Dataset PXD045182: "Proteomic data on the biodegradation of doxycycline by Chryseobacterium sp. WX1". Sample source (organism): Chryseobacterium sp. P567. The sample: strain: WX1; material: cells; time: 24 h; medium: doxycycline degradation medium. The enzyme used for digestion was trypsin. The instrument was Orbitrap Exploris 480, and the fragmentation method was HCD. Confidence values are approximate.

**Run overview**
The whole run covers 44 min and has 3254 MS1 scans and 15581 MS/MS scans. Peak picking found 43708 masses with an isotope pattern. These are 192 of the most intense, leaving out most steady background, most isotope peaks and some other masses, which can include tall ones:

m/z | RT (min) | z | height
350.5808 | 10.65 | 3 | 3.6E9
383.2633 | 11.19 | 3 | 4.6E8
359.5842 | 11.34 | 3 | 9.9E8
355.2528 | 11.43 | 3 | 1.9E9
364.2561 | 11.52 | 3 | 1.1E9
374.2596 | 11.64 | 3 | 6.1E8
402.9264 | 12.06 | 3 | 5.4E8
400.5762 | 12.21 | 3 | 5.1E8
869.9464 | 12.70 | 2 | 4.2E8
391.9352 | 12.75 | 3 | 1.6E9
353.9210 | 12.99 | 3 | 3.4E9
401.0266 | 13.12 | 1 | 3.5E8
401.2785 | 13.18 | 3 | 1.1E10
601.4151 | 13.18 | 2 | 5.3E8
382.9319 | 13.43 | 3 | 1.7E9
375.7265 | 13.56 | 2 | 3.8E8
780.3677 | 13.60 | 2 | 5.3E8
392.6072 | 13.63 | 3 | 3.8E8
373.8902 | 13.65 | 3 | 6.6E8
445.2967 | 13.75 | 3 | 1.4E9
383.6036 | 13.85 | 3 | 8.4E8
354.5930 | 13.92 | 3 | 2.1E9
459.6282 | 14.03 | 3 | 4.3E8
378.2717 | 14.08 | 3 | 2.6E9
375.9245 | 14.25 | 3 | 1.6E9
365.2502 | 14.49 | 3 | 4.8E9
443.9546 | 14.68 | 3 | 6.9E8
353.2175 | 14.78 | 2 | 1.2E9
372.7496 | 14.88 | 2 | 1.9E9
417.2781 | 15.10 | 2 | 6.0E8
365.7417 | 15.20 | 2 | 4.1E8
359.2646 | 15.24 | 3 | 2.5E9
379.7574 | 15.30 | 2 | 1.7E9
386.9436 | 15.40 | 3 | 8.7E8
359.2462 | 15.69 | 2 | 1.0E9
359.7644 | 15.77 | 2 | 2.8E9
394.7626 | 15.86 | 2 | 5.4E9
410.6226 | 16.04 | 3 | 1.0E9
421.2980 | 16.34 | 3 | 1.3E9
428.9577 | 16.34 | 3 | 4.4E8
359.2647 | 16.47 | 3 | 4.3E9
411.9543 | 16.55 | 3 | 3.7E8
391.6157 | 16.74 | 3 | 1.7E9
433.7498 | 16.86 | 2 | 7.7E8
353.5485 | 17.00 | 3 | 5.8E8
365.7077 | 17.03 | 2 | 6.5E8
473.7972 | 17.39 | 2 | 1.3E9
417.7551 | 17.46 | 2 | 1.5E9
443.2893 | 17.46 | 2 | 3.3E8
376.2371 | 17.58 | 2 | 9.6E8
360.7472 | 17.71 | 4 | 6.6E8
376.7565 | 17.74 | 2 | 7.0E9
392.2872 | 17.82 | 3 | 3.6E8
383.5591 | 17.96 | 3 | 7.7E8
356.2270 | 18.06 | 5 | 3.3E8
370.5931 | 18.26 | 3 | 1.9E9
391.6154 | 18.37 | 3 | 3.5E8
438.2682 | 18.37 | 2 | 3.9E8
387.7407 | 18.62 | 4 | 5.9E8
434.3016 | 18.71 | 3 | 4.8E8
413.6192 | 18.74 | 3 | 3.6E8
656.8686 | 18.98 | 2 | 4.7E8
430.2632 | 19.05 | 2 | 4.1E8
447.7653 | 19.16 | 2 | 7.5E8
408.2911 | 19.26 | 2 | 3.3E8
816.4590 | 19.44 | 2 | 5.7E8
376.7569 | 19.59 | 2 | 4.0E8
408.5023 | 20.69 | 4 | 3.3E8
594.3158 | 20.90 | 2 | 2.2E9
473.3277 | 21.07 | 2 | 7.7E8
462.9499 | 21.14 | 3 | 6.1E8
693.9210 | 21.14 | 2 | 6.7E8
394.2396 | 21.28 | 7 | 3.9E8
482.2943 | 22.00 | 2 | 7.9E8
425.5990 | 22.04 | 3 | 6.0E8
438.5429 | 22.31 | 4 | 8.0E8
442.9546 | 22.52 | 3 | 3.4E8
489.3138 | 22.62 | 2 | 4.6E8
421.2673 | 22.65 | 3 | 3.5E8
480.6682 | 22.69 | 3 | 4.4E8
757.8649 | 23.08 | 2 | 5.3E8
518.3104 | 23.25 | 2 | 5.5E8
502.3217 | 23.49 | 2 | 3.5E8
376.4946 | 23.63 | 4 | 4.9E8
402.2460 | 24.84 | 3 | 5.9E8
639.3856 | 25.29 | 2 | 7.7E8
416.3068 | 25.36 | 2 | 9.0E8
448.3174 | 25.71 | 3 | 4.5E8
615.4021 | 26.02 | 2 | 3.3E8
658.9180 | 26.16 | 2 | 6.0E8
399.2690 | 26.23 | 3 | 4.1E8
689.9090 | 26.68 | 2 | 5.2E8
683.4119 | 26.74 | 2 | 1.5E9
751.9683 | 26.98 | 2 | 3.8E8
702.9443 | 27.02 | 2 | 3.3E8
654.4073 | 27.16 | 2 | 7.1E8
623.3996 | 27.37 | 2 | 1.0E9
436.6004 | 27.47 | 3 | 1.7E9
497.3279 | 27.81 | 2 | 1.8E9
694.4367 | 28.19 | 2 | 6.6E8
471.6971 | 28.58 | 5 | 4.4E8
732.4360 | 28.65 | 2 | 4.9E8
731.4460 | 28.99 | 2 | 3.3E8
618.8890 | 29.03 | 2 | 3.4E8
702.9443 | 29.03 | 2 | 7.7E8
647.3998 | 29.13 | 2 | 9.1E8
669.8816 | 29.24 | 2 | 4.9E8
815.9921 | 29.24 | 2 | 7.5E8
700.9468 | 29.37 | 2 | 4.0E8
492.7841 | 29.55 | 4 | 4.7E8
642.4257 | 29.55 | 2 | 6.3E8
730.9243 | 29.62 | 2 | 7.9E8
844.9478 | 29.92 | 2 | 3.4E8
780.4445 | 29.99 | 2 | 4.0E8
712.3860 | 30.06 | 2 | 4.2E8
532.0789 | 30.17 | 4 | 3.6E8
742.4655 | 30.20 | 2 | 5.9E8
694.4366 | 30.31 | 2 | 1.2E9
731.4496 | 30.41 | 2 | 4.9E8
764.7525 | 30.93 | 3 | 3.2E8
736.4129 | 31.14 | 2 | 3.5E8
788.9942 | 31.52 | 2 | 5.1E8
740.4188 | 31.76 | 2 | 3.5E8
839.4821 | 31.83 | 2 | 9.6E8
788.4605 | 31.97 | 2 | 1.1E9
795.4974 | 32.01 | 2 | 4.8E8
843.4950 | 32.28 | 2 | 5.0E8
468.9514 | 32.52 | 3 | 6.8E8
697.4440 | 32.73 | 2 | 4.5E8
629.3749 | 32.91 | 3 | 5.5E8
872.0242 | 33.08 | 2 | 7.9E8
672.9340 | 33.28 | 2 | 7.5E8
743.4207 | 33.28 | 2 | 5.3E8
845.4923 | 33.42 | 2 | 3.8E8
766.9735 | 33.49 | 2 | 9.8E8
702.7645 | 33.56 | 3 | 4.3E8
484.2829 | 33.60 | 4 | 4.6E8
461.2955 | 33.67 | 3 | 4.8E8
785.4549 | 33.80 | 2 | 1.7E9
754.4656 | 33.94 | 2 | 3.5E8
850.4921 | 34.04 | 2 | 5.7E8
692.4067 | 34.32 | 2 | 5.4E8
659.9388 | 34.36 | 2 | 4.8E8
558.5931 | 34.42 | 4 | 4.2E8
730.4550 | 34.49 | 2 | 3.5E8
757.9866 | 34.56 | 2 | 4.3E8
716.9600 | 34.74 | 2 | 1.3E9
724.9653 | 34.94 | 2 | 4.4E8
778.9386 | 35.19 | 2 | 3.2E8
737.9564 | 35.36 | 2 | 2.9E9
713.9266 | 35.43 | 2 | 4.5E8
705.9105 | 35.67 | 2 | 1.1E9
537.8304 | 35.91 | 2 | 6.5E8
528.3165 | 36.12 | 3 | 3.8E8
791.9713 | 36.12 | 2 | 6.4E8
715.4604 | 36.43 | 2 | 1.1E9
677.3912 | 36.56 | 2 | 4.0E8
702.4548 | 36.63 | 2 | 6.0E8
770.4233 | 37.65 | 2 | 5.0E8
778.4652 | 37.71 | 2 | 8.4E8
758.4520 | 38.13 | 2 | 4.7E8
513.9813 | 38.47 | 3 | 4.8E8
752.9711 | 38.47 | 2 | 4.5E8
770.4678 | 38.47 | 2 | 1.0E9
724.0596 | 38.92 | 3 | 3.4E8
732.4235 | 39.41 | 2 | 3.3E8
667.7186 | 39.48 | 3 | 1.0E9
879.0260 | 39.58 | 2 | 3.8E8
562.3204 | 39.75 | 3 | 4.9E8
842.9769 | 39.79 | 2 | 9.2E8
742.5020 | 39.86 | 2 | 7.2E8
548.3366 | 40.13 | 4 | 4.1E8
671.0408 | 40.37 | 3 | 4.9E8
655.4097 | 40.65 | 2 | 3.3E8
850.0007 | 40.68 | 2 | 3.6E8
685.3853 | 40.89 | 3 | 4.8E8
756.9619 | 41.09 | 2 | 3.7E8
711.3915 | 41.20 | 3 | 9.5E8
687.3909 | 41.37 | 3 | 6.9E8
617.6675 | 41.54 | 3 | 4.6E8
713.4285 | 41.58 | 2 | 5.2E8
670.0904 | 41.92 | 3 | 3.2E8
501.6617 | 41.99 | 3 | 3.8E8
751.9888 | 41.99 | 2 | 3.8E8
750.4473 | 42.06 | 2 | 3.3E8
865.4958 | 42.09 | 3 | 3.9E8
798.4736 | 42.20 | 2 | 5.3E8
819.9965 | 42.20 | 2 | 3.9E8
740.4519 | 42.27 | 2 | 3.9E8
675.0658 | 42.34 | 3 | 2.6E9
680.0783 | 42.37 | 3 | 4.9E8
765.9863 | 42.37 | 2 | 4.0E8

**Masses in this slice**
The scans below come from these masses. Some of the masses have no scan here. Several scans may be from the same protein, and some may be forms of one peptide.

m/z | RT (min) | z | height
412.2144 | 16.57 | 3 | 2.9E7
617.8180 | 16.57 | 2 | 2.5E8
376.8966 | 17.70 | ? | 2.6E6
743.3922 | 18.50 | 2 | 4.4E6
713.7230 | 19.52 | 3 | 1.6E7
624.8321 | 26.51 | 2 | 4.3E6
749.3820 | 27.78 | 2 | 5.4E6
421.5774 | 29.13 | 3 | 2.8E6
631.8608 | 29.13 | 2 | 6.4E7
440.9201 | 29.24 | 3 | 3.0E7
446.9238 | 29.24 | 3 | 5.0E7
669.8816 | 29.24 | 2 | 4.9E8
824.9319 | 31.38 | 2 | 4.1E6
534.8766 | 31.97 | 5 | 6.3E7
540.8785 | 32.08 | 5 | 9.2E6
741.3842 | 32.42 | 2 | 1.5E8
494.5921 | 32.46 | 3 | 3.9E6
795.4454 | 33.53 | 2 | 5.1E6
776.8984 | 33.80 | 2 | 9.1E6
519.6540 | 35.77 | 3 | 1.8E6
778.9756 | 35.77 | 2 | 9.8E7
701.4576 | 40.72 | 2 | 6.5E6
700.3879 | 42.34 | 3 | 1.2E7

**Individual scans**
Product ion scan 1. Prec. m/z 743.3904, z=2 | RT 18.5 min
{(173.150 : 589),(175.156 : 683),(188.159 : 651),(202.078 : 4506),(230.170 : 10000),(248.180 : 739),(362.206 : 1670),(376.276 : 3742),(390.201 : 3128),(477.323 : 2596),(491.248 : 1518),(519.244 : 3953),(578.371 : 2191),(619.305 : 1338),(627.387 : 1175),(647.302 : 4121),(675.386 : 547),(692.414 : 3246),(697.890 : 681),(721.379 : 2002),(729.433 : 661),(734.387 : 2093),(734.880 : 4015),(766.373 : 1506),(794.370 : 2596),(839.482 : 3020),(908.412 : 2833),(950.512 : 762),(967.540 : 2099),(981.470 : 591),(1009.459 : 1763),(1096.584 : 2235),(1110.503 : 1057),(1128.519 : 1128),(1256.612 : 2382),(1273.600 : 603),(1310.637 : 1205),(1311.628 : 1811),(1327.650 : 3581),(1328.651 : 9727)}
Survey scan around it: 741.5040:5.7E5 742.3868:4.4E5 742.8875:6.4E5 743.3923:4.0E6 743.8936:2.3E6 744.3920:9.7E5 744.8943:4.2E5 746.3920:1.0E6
Peptide: (+229.16)-C(+57.02)EQFNTTK(+229.16), probability 99%
Fragment matches: 230.170 (cleaved tag), 362.206 (a1), 376.276 (y1), 390.201 (b1), 477.323 (y2), 491.248 (a2), 519.244 (b2), 578.371 (y3), 619.305 (a3), 647.302 (b3), 675.386 (y4-NH3), 692.414 (y4), 734.387 (p-H2O++), 734.880 (p-NH3++), 766.373 (a4), 794.370 (b4), 839.482 (y5), 908.412 (b5), 950.512 (y6-NH3), 967.540 (y6), 981.470 (a6), 1009.459 (b6), 1096.584 (y7), 1110.503 (b7)

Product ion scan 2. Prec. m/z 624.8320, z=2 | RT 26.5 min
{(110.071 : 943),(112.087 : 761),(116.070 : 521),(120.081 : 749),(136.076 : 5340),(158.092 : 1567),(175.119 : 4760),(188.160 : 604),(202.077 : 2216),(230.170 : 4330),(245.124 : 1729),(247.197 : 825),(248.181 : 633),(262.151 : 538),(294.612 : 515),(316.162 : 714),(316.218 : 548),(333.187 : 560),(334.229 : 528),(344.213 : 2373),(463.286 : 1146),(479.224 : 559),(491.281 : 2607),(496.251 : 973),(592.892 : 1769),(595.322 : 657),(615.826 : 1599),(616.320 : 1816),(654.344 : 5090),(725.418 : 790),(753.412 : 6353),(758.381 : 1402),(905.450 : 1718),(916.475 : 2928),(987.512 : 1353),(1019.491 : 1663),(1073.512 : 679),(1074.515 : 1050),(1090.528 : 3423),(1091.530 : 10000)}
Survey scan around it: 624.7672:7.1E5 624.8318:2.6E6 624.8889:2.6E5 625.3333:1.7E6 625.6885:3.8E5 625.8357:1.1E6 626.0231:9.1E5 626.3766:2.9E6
Peptide: (+229.16)-NFYVYASR, probability 99%
Fragment matches: 112.087 (imm. R-NH3), 120.081 (imm. F), 136.076 (imm. Y), 158.092 (y1-NH3), 175.119 (y1), 230.170 (cleaved tag), 245.124 (y2-NH3), 262.151 (y2), 316.162 (y3-NH3), 316.218 (a1), 333.187 (y3), 344.213 (b1), 463.286 (a2), 479.224 (y4-NH3), 491.281 (b2), 496.251 (y4), 595.322 (y5), 615.826 (p-H2O++), 616.320 (p-NH3++), 654.344 (b3), 725.418 (a4), 753.412 (b4), 758.381 (y6), 905.450 (y7), 916.475 (b5), 987.512 (b6)

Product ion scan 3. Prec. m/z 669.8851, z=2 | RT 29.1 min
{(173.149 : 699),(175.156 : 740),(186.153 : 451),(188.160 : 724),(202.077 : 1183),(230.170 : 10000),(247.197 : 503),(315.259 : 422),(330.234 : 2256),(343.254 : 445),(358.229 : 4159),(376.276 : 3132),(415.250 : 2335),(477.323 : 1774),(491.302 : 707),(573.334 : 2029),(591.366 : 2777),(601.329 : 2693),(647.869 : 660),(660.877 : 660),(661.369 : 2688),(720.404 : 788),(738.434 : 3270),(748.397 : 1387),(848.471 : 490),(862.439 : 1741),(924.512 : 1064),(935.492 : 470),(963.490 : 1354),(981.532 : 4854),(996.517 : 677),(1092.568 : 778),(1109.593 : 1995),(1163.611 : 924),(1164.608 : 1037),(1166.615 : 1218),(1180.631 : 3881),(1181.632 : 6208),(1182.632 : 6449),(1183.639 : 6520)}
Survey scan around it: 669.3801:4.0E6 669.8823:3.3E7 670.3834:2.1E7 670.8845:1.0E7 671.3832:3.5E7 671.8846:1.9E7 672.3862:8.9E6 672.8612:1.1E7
Peptide: (+229.16)-QGWFNTK(+229.16), probability 90%
Fragment matches: 230.170 (cleaved tag), 330.234 (a1), 358.229 (b1), 376.276 (y1), 415.250 (b2), 477.323 (y2), 573.334 (a3), 591.366 (y3), 601.329 (b3), 660.877 (p-H2O++), 661.369 (p-NH3++), 720.404 (a4), 738.434 (y4), 748.397 (b4), 862.439 (b5), 924.512 (y5), 935.492 (a6), 963.490 (b6), 981.532 (y6)

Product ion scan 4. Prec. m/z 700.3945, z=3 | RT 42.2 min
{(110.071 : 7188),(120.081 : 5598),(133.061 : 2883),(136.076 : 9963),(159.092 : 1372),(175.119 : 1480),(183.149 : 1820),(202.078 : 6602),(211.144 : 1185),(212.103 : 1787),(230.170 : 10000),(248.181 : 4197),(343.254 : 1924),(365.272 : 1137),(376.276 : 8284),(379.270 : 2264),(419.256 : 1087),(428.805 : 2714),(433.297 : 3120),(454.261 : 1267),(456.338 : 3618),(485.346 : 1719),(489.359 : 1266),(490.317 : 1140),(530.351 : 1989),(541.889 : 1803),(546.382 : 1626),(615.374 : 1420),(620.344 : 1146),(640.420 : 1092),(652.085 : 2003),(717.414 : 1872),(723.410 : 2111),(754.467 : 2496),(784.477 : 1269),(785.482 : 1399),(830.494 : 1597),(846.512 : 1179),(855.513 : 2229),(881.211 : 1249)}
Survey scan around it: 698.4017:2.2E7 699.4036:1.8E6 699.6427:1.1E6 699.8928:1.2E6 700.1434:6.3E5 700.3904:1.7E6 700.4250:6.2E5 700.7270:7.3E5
Peptide: (+229.16)-ILPSNTPILNNAVNYIN, probability 85% / anything else, probability 15%
Fragment matches: 133.061 (y1), 136.076 (imm. Y), 230.170 (cleaved tag), 343.254 (b1), 456.338 (b2), 640.420 (b4), 754.467 (b5), 855.513 (b6)

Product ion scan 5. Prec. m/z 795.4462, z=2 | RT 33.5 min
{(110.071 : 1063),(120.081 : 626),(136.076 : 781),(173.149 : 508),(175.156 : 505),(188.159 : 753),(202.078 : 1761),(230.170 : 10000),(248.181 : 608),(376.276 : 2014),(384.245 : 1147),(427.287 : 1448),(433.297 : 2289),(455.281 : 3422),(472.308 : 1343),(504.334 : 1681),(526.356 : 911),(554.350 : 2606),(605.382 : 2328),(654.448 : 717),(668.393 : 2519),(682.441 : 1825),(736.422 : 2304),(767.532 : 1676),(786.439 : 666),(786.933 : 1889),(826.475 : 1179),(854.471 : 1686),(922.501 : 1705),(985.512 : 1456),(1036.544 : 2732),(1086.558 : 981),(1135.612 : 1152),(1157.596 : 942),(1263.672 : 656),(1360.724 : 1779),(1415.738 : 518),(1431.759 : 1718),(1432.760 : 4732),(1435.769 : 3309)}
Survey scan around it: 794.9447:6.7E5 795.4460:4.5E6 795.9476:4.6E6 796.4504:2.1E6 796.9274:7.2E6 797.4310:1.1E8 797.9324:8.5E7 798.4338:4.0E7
Peptide: (+229.16)-PGAVNWMTAGK(+229.16), probability 99%
Fragment matches: 230.170 (cleaved tag), 376.276 (y1), 384.245 (b2), 427.287 (a3), 433.297 (y2), 455.281 (b3), 504.334 (y3), 526.356 (a4), 554.350 (b4), 605.382 (y4), 668.393 (b5), 736.422 (y5), 786.439 (p-H2O++), 786.933 (p-NH3++), 826.475 (a6), 854.471 (b6), 922.501 (y6), 985.512 (b7), 1036.544 (y7), 1086.558 (b8), 1135.612 (y8), 1157.596 (b9), 1263.672 (y10)

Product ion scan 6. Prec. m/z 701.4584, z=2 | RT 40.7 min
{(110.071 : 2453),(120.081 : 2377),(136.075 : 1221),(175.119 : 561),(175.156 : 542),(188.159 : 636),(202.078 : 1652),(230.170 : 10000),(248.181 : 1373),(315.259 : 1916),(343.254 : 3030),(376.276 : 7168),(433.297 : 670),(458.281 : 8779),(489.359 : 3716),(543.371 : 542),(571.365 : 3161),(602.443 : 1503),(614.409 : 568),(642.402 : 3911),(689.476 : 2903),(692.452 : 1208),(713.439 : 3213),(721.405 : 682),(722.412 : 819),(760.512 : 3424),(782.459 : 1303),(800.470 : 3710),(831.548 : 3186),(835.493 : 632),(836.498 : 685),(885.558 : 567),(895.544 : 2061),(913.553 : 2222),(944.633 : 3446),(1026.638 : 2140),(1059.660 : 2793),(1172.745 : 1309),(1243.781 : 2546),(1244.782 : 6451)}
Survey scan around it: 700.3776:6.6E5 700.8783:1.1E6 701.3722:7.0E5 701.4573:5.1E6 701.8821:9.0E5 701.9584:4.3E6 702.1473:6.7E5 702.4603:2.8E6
Peptide: (+229.16)-LDLAASIIK(+229.16), probability 99%
Fragment matches: 230.170 (cleaved tag), 315.259 (a1), 343.254 (b1), 376.276 (y1), 458.281 (b2), 489.359 (y2), 543.371 (a3), 571.365 (b3), 602.443 (y3), 614.409 (a4), 642.402 (b4), 689.476 (y4), 692.452 (p-H2O++), 713.439 (b5), 760.512 (y5), 782.459 (b6-H2O), 800.470 (b6), 831.548 (y6), 885.558 (a7), 895.544 (b7-H2O), 913.553 (b7), 944.633 (y7), 1026.638 (b8), 1059.660 (y8)

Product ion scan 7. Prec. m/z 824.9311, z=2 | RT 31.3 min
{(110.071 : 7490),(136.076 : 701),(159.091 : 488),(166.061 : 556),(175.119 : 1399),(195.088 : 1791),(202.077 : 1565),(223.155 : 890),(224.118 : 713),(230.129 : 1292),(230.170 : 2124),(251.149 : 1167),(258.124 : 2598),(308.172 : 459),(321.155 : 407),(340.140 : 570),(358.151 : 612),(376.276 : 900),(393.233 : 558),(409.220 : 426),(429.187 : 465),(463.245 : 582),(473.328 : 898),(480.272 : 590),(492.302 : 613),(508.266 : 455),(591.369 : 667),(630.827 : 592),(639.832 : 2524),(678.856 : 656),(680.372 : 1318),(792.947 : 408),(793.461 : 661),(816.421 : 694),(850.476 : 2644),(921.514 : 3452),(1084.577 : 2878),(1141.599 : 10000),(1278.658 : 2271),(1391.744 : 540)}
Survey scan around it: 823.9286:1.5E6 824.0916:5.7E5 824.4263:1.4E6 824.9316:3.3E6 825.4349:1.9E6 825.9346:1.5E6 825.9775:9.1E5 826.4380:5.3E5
Peptide: WALHGYAGIGTIAYR, probability 50% / WALHGYAGIGTLAYR, probability 50%
The I/L forms fit the peaks equally well.
Fragment matches for the first candidate: 110.071 (imm. H), 136.076 (imm. Y), 159.091 (imm. W), 175.119 (y1), 195.088 (int(HG)), 223.155 (int(LH-CO)), 230.129 (a2), 251.149 (int(LH)), 258.124 (b2), 308.172 (int(LHG)), 321.155 (y2-NH3), 358.151 (int(HGY)), 409.220 (y3), 429.187 (int(HGYA)), 480.272 (a4), 508.266 (b4), 630.827 (y12-H2O++), 639.832 (y12++), 680.372 (y6), 793.461 (y7), 816.421 (p-NH3++), 850.476 (y8), 921.514 (y9), 1084.577 (y10), 1141.599 (y11), 1278.658 (y12), 1391.744 (y13)

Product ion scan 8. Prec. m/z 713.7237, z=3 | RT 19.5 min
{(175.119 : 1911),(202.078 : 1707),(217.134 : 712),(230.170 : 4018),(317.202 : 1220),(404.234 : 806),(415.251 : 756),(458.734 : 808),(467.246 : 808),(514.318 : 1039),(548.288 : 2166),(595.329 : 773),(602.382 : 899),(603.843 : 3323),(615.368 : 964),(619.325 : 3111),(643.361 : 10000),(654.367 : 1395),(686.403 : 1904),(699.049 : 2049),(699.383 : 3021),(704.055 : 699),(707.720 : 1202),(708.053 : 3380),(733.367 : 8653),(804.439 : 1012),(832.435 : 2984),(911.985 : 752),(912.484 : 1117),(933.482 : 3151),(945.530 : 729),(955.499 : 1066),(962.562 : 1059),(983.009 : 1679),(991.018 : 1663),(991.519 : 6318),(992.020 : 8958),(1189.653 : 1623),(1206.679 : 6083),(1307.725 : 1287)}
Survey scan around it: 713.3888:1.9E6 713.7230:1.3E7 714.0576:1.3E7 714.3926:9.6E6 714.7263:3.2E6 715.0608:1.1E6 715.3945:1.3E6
Peptide: (+229.16)-SSGSANVTPFTNQSK(+229.16)R, probability 99%
Fragment matches: 175.119 (y1), 230.170 (cleaved tag), 317.202 (b1), 404.234 (b2), 548.288 (b4), 595.329 (y8-NH3++), 602.382 (y3-NH3), 603.843 (y8++), 619.325 (b5), 654.367 (y9++), 707.720 (p-H2O+++), 708.053 (p-NH3+++), 733.367 (b6), 804.439 (a7), 832.435 (b7), 911.985 (y15++), 912.484 (y15++ iso1), 933.482 (b8), 945.530 (y6-NH3), 962.562 (y6), 1189.653 (y8-NH3), 1206.679 (y8), 1307.725 (y9)

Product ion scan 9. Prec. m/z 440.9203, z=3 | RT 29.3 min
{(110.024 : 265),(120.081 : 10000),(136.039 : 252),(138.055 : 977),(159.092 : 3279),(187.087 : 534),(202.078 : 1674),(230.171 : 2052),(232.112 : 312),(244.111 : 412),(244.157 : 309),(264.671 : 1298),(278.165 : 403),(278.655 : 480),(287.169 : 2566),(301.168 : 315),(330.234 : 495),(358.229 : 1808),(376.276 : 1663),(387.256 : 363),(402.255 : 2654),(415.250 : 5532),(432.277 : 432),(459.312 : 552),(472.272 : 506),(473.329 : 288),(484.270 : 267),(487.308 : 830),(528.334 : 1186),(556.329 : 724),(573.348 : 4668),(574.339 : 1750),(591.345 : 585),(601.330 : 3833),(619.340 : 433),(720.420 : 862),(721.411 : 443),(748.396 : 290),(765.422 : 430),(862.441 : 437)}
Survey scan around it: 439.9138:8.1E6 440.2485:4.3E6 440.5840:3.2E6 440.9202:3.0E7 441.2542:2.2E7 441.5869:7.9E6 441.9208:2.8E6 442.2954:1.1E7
Relative to scan 3, the neutral mass is about 18.02 Da lighter. Shared peaks include that scan's b1, b2, b3, b4, b5 and y1. Moved by the same mass: scan 3's y2 to 459.312, y4 to 720.420.
Peptide: (+229.16)-QGWFNT(-18.01)K(+229.16), probability 90%
Fragment matches: 120.081 (imm. F), 159.092 (imm. W), 230.171 (cleaved tag), 330.234 (a1), 358.229 (b1), 376.276 (y1), 387.256 (a2), 415.250 (b2), 459.312 (y2), 556.329 (y3-NH3), 601.330 (b3), 720.420 (y4), 748.396 (b4), 862.441 (b5)

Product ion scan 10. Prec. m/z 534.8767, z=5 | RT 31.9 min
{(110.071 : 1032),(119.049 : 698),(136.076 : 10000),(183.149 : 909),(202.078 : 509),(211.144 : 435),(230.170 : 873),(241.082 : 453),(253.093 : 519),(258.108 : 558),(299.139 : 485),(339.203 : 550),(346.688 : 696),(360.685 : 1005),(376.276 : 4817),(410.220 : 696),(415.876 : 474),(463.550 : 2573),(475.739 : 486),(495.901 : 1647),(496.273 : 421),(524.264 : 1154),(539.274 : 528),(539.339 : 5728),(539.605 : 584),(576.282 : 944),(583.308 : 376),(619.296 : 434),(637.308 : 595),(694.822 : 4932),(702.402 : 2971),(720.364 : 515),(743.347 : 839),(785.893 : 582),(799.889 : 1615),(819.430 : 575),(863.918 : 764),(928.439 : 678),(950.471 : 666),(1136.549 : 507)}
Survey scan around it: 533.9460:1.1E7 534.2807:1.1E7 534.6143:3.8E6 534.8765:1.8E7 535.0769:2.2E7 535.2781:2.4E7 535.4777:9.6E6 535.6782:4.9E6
Peptide: (+229.16)-HESHVMWHDPLQEIYYK(+229.16), probability 99%
Fragment matches: 110.071 (imm. H), 136.076 (imm. Y), 183.149 (int(PL-CO)), 211.144 (int(PL)), 230.170 (cleaved tag), 253.093 (int(HD)), 258.108 (int(QE)), 339.203 (int(PLQ)), 360.685 (b4++), 376.276 (y1), 410.220 (b5++), 463.550 (b9+++), 475.739 (b6++), 495.901 (b10+++), 496.273 (b2), 539.339 (y2), 576.282 (b12+++), 583.308 (b3), 619.296 (b13+++), 637.308 (b8++), 694.822 (b9++), 702.402 (y3), 720.364 (b4), 743.347 (b10++), 799.889 (b11++), 819.430 (b5), 863.918 (b12++), 928.439 (b13++), 950.471 (b6), 1136.549 (b7)

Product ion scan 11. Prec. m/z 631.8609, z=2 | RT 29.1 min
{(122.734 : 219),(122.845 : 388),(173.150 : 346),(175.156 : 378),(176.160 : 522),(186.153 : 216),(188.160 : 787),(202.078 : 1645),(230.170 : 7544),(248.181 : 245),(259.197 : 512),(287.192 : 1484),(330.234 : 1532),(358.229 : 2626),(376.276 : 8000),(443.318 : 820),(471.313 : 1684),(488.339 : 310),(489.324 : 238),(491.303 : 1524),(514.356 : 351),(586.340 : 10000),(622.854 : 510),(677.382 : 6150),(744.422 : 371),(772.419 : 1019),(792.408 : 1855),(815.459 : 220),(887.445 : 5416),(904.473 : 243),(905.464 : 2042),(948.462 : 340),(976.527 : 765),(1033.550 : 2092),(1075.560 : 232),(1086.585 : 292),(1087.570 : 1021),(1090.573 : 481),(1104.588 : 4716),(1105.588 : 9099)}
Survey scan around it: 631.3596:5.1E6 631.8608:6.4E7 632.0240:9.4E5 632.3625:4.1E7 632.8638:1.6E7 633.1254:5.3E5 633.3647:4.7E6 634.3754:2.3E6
Peptide: (+229.16)-GALDWDK(+229.16), probability 99%
Fragment matches: 230.170 (cleaved tag), 259.197 (a1), 287.192 (b1), 330.234 (a2), 358.229 (b2), 376.276 (y1), 443.318 (a3), 471.313 (b3), 491.303 (y2), 586.340 (b4), 622.854 (p-H2O++), 677.382 (y3), 744.422 (a5), 772.419 (b5), 792.408 (y4), 887.445 (b6), 976.527 (y6)

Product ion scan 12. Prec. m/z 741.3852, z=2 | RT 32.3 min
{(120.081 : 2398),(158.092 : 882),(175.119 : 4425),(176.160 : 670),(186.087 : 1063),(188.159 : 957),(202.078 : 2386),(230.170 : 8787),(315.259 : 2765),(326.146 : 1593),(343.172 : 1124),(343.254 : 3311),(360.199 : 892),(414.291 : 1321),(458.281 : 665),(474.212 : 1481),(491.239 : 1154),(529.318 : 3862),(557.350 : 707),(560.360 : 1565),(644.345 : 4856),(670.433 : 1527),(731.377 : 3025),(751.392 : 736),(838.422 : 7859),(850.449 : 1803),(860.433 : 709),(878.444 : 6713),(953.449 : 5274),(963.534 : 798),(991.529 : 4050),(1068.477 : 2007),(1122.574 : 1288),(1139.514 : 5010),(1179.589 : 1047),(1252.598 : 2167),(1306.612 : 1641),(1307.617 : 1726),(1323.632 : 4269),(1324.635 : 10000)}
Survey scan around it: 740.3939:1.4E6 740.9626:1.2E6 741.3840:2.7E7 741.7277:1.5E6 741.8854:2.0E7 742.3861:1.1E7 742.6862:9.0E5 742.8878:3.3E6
Peptide: (+229.16)-LADDSFIMGQR, probability 99%
Fragment matches: 120.081 (imm. F), 158.092 (y1-NH3), 175.119 (y1), 186.087 (int(GQ)), 230.170 (cleaved tag), 315.259 (a1), 343.172 (y3-NH3), 343.254 (b1), 360.199 (y3), 414.291 (b2), 474.212 (y4-NH3), 491.239 (y4), 529.318 (b3), 644.345 (b4), 731.377 (b5), 751.392 (y6), 838.422 (y7), 850.449 (a6), 860.433 (b6-H2O), 878.444 (b6), 953.449 (y8), 963.534 (a7), 991.529 (b7), 1068.477 (y9), 1122.574 (b8), 1139.514 (y10), 1179.589 (b9)

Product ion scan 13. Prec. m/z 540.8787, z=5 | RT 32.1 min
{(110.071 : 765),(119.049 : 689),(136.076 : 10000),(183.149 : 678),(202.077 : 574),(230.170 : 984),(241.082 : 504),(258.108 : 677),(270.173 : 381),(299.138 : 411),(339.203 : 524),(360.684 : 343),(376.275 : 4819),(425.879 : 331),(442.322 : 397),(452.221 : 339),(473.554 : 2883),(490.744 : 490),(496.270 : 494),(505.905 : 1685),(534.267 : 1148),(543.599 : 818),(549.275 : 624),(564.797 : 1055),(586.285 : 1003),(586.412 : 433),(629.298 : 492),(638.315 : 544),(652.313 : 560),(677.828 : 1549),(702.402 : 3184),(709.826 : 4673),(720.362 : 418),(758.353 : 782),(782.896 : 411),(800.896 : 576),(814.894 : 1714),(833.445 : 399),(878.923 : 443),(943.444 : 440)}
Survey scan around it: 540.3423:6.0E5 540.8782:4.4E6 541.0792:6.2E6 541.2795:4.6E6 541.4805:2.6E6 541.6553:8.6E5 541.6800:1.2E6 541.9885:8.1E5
Peptide: (+229.16)-HESHLM(+15.99)WHDPLQEIYYK(+229.16), probability 99%
Fragment matches: 110.071 (imm. H), 136.076 (imm. Y), 230.170 (cleaved tag), 258.108 (int(QE)), 270.173 (y2++), 339.203 (int(PLQ)), 360.684 (b4++), 376.275 (y1), 473.554 (b9+++), 490.744 (b6++), 496.270 (b2), 505.905 (b10+++), 543.599 (b11+++), 586.285 (b12+++), 629.298 (b13+++), 652.313 (b8++), 702.402 (y3), 709.826 (b9++), 720.362 (b4), 758.353 (b10++), 814.894 (b11++), 833.445 (b5), 878.923 (b12++), 943.444 (b13++)

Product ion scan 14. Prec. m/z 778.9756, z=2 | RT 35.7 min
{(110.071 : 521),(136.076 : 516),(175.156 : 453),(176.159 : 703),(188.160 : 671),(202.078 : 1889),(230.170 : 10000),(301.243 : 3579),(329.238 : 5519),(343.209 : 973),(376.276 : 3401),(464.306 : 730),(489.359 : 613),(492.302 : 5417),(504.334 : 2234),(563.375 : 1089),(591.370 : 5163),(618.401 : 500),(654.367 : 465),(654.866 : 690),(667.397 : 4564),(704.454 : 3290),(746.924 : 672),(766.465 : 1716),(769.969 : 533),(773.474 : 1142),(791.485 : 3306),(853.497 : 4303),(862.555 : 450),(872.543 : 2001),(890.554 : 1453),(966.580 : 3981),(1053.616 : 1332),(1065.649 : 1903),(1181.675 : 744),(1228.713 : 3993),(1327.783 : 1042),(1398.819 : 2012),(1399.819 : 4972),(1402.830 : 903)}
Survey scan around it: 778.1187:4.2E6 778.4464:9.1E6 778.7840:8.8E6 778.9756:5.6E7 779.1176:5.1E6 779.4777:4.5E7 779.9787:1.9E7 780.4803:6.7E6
Peptide: (+229.16)-VYVLSVYQK(+229.16), probability 99%
Fragment matches: 136.076 (imm. Y), 230.170 (cleaved tag), 301.243 (a1), 329.238 (b1), 376.276 (y1), 464.306 (a2), 492.302 (b2), 504.334 (y2), 563.375 (a3), 591.370 (b3), 667.397 (y3), 704.454 (b4), 766.465 (y4), 769.969 (p-H2O++), 773.474 (b5-H2O), 791.485 (b5), 853.497 (y5), 862.555 (a6), 872.543 (b6-H2O), 890.554 (b6), 966.580 (y6), 1053.616 (b7), 1065.649 (y7), 1181.675 (b8), 1228.713 (y8)

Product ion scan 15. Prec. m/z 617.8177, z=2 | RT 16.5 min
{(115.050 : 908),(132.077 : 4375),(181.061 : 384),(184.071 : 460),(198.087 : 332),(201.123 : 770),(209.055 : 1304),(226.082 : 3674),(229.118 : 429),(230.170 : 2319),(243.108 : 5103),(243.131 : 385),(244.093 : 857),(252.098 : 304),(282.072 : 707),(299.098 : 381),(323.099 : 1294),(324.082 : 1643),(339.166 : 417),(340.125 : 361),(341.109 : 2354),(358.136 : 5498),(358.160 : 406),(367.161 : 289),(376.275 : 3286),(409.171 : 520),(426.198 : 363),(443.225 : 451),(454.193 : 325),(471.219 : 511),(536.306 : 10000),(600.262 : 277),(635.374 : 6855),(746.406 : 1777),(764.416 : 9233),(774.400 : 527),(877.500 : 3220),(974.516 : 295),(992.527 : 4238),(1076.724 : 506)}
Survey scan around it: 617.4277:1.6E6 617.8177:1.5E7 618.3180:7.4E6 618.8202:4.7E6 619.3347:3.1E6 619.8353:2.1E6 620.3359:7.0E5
Peptide: NQDIEVC(+57.02)K(+229.16), probability 99%
Fragment matches: 201.123 (int(DI-CO)), 226.082 (b2-NH3), 229.118 (int(DI)), 230.170 (cleaved tag), 243.108 (b2), 243.131 (int(IE)), 244.093 (int(QD)), 340.125 (b3-H2O), 341.109 (b3-NH3), 358.136 (b3), 358.160 (int(DIE)), 376.275 (y1), 443.225 (a4), 454.193 (b4-NH3), 471.219 (b4), 536.306 (y2), 600.262 (b5), 635.374 (y3), 746.406 (y4-H2O), 764.416 (y4), 877.500 (y5), 974.516 (y6-H2O), 992.527 (y6)

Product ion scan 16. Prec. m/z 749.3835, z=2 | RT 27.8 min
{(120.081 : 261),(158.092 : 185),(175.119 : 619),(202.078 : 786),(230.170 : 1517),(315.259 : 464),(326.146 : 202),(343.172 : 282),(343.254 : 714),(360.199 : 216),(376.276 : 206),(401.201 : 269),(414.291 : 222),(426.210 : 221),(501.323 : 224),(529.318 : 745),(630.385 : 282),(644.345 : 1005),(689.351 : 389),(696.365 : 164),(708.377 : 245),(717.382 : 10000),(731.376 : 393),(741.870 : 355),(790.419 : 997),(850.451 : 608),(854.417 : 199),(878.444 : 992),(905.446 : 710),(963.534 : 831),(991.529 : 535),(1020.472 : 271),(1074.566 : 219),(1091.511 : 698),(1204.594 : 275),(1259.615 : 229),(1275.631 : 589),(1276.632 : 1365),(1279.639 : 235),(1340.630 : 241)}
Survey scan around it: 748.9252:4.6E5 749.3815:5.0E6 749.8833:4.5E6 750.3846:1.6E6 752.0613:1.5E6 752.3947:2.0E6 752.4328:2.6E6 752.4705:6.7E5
Against scan 12, this peptide measures about 16.00 Da heavier. The peaks in common include that scan's b2, b3, b4, b5, b6, b7, y1 and y3. Shifted by that mass: that scan's y7 to 854.417.
Peptide: (+229.16)-LADDSFIM(+15.99)GQR, probability 99%
Fragment matches: 120.081 (imm. F), 158.092 (y1-NH3), 175.119 (y1), 230.170 (cleaved tag), 315.259 (a1), 343.172 (y3-NH3), 343.254 (b1), 360.199 (y3), 414.291 (b2), 501.323 (a3), 529.318 (b3), 644.345 (b4), 717.382 (p-CH4SO++), 731.376 (b5), 790.419 (y7-CH4SO), 850.451 (a6), 854.417 (y7), 878.444 (b6), 905.446 (y8-CH4SO), 963.534 (a7), 991.529 (b7), 1020.472 (y9-CH4SO), 1074.566 (b8-CH4SO), 1091.511 (y10-CH4SO)

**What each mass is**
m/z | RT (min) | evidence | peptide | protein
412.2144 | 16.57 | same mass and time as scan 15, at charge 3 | NQDIEVC(+57.02)K(+229.16) | OmpA family protein (A0A411DK60)
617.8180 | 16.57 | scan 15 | NQDIEVC(+57.02)K(+229.16) | OmpA family protein (A0A411DK60)
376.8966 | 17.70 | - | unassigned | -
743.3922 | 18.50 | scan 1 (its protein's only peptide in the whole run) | (+229.16)-C(+57.02)EQFNTTK(+229.16) | LysM domain-containing protein (A0A1N7N7I8) (rests on one peptide)
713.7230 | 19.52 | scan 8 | (+229.16)-SSGSANVTPFTNQSK(+229.16)R | OmpA family protein (A0A411DK54)
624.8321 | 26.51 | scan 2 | (+229.16)-NFYVYASR | paaI
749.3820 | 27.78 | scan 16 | (+229.16)-LADDSFIM(+15.99)GQR | paaI
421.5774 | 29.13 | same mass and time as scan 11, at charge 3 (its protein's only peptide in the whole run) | (+229.16)-GALDWDK(+229.16) | nuoA (rests on one peptide)
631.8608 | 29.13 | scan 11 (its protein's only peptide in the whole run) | (+229.16)-GALDWDK(+229.16) | nuoA (rests on one peptide)
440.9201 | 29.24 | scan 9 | (+229.16)-QGWFNT(-18.01)K(+229.16) | OmpA family protein (A0A411DK60)
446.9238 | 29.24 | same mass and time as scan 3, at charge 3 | (+229.16)-QGWFNTK(+229.16) | OmpA family protein (A0A411DK60)
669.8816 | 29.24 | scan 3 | (+229.16)-QGWFNTK(+229.16) | OmpA family protein (A0A411DK60)
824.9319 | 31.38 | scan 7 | WALHGYAGIGTIAYR (I or L uncertain) | OmpA family protein (A0A411DK54)
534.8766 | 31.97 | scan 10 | (+229.16)-HESHVMWHDPLQEIYYK(+229.16) | OmpA family protein (A0A411DK54)
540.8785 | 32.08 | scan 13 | (+229.16)-HESHLM(+15.99)WHDPLQEIYYK(+229.16) | OmpA family protein (A0A411DK60)
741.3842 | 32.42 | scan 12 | (+229.16)-LADDSFIMGQR | paaI
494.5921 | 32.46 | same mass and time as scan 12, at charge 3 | (+229.16)-LADDSFIMGQR | paaI
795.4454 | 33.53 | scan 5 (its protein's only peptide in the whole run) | (+229.16)-PGAVNWMTAGK(+229.16) | Pirin family protein (A0AAD1DWT9) (rests on one peptide)
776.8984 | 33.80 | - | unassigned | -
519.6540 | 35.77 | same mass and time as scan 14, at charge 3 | (+229.16)-VYVLSVYQK(+229.16) | paaI
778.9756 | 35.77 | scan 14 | (+229.16)-VYVLSVYQK(+229.16) | paaI
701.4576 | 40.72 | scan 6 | (+229.16)-LDLAASIIK(+229.16) | OmpA family protein (A0A411DK54)
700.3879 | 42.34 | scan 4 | (+229.16)-ILPSNTPILNNAVNYIN | OmpA family protein (A0A411DK60)

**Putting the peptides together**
- Scans 2, 12, 14 and 16: 3 peptides of Phenylacetate-CoA oxygenase subunit PaaI (paaI, A0A411DSI0, Chryseobacterium indologenes). These scans cover residues 11-21, 51-58 and 98-106 of its 249 residues.
- Scans 3, 4, 9, 13 and 15: 4 peptides of OmpA family protein (EU348_05925, A0A411DK60, Chryseobacterium indologenes). These scans cover residues 112-118, 264-280, 288-295 and 380-396 of its 479 residues.
- Scans 6, 7, 8 and 10: 4 peptides of OmpA family protein (EU348_05920, A0A411DK54, Chryseobacterium indologenes). These scans cover residues 36-51, 159-173, 264-280 and 390-398 of its 508 residues.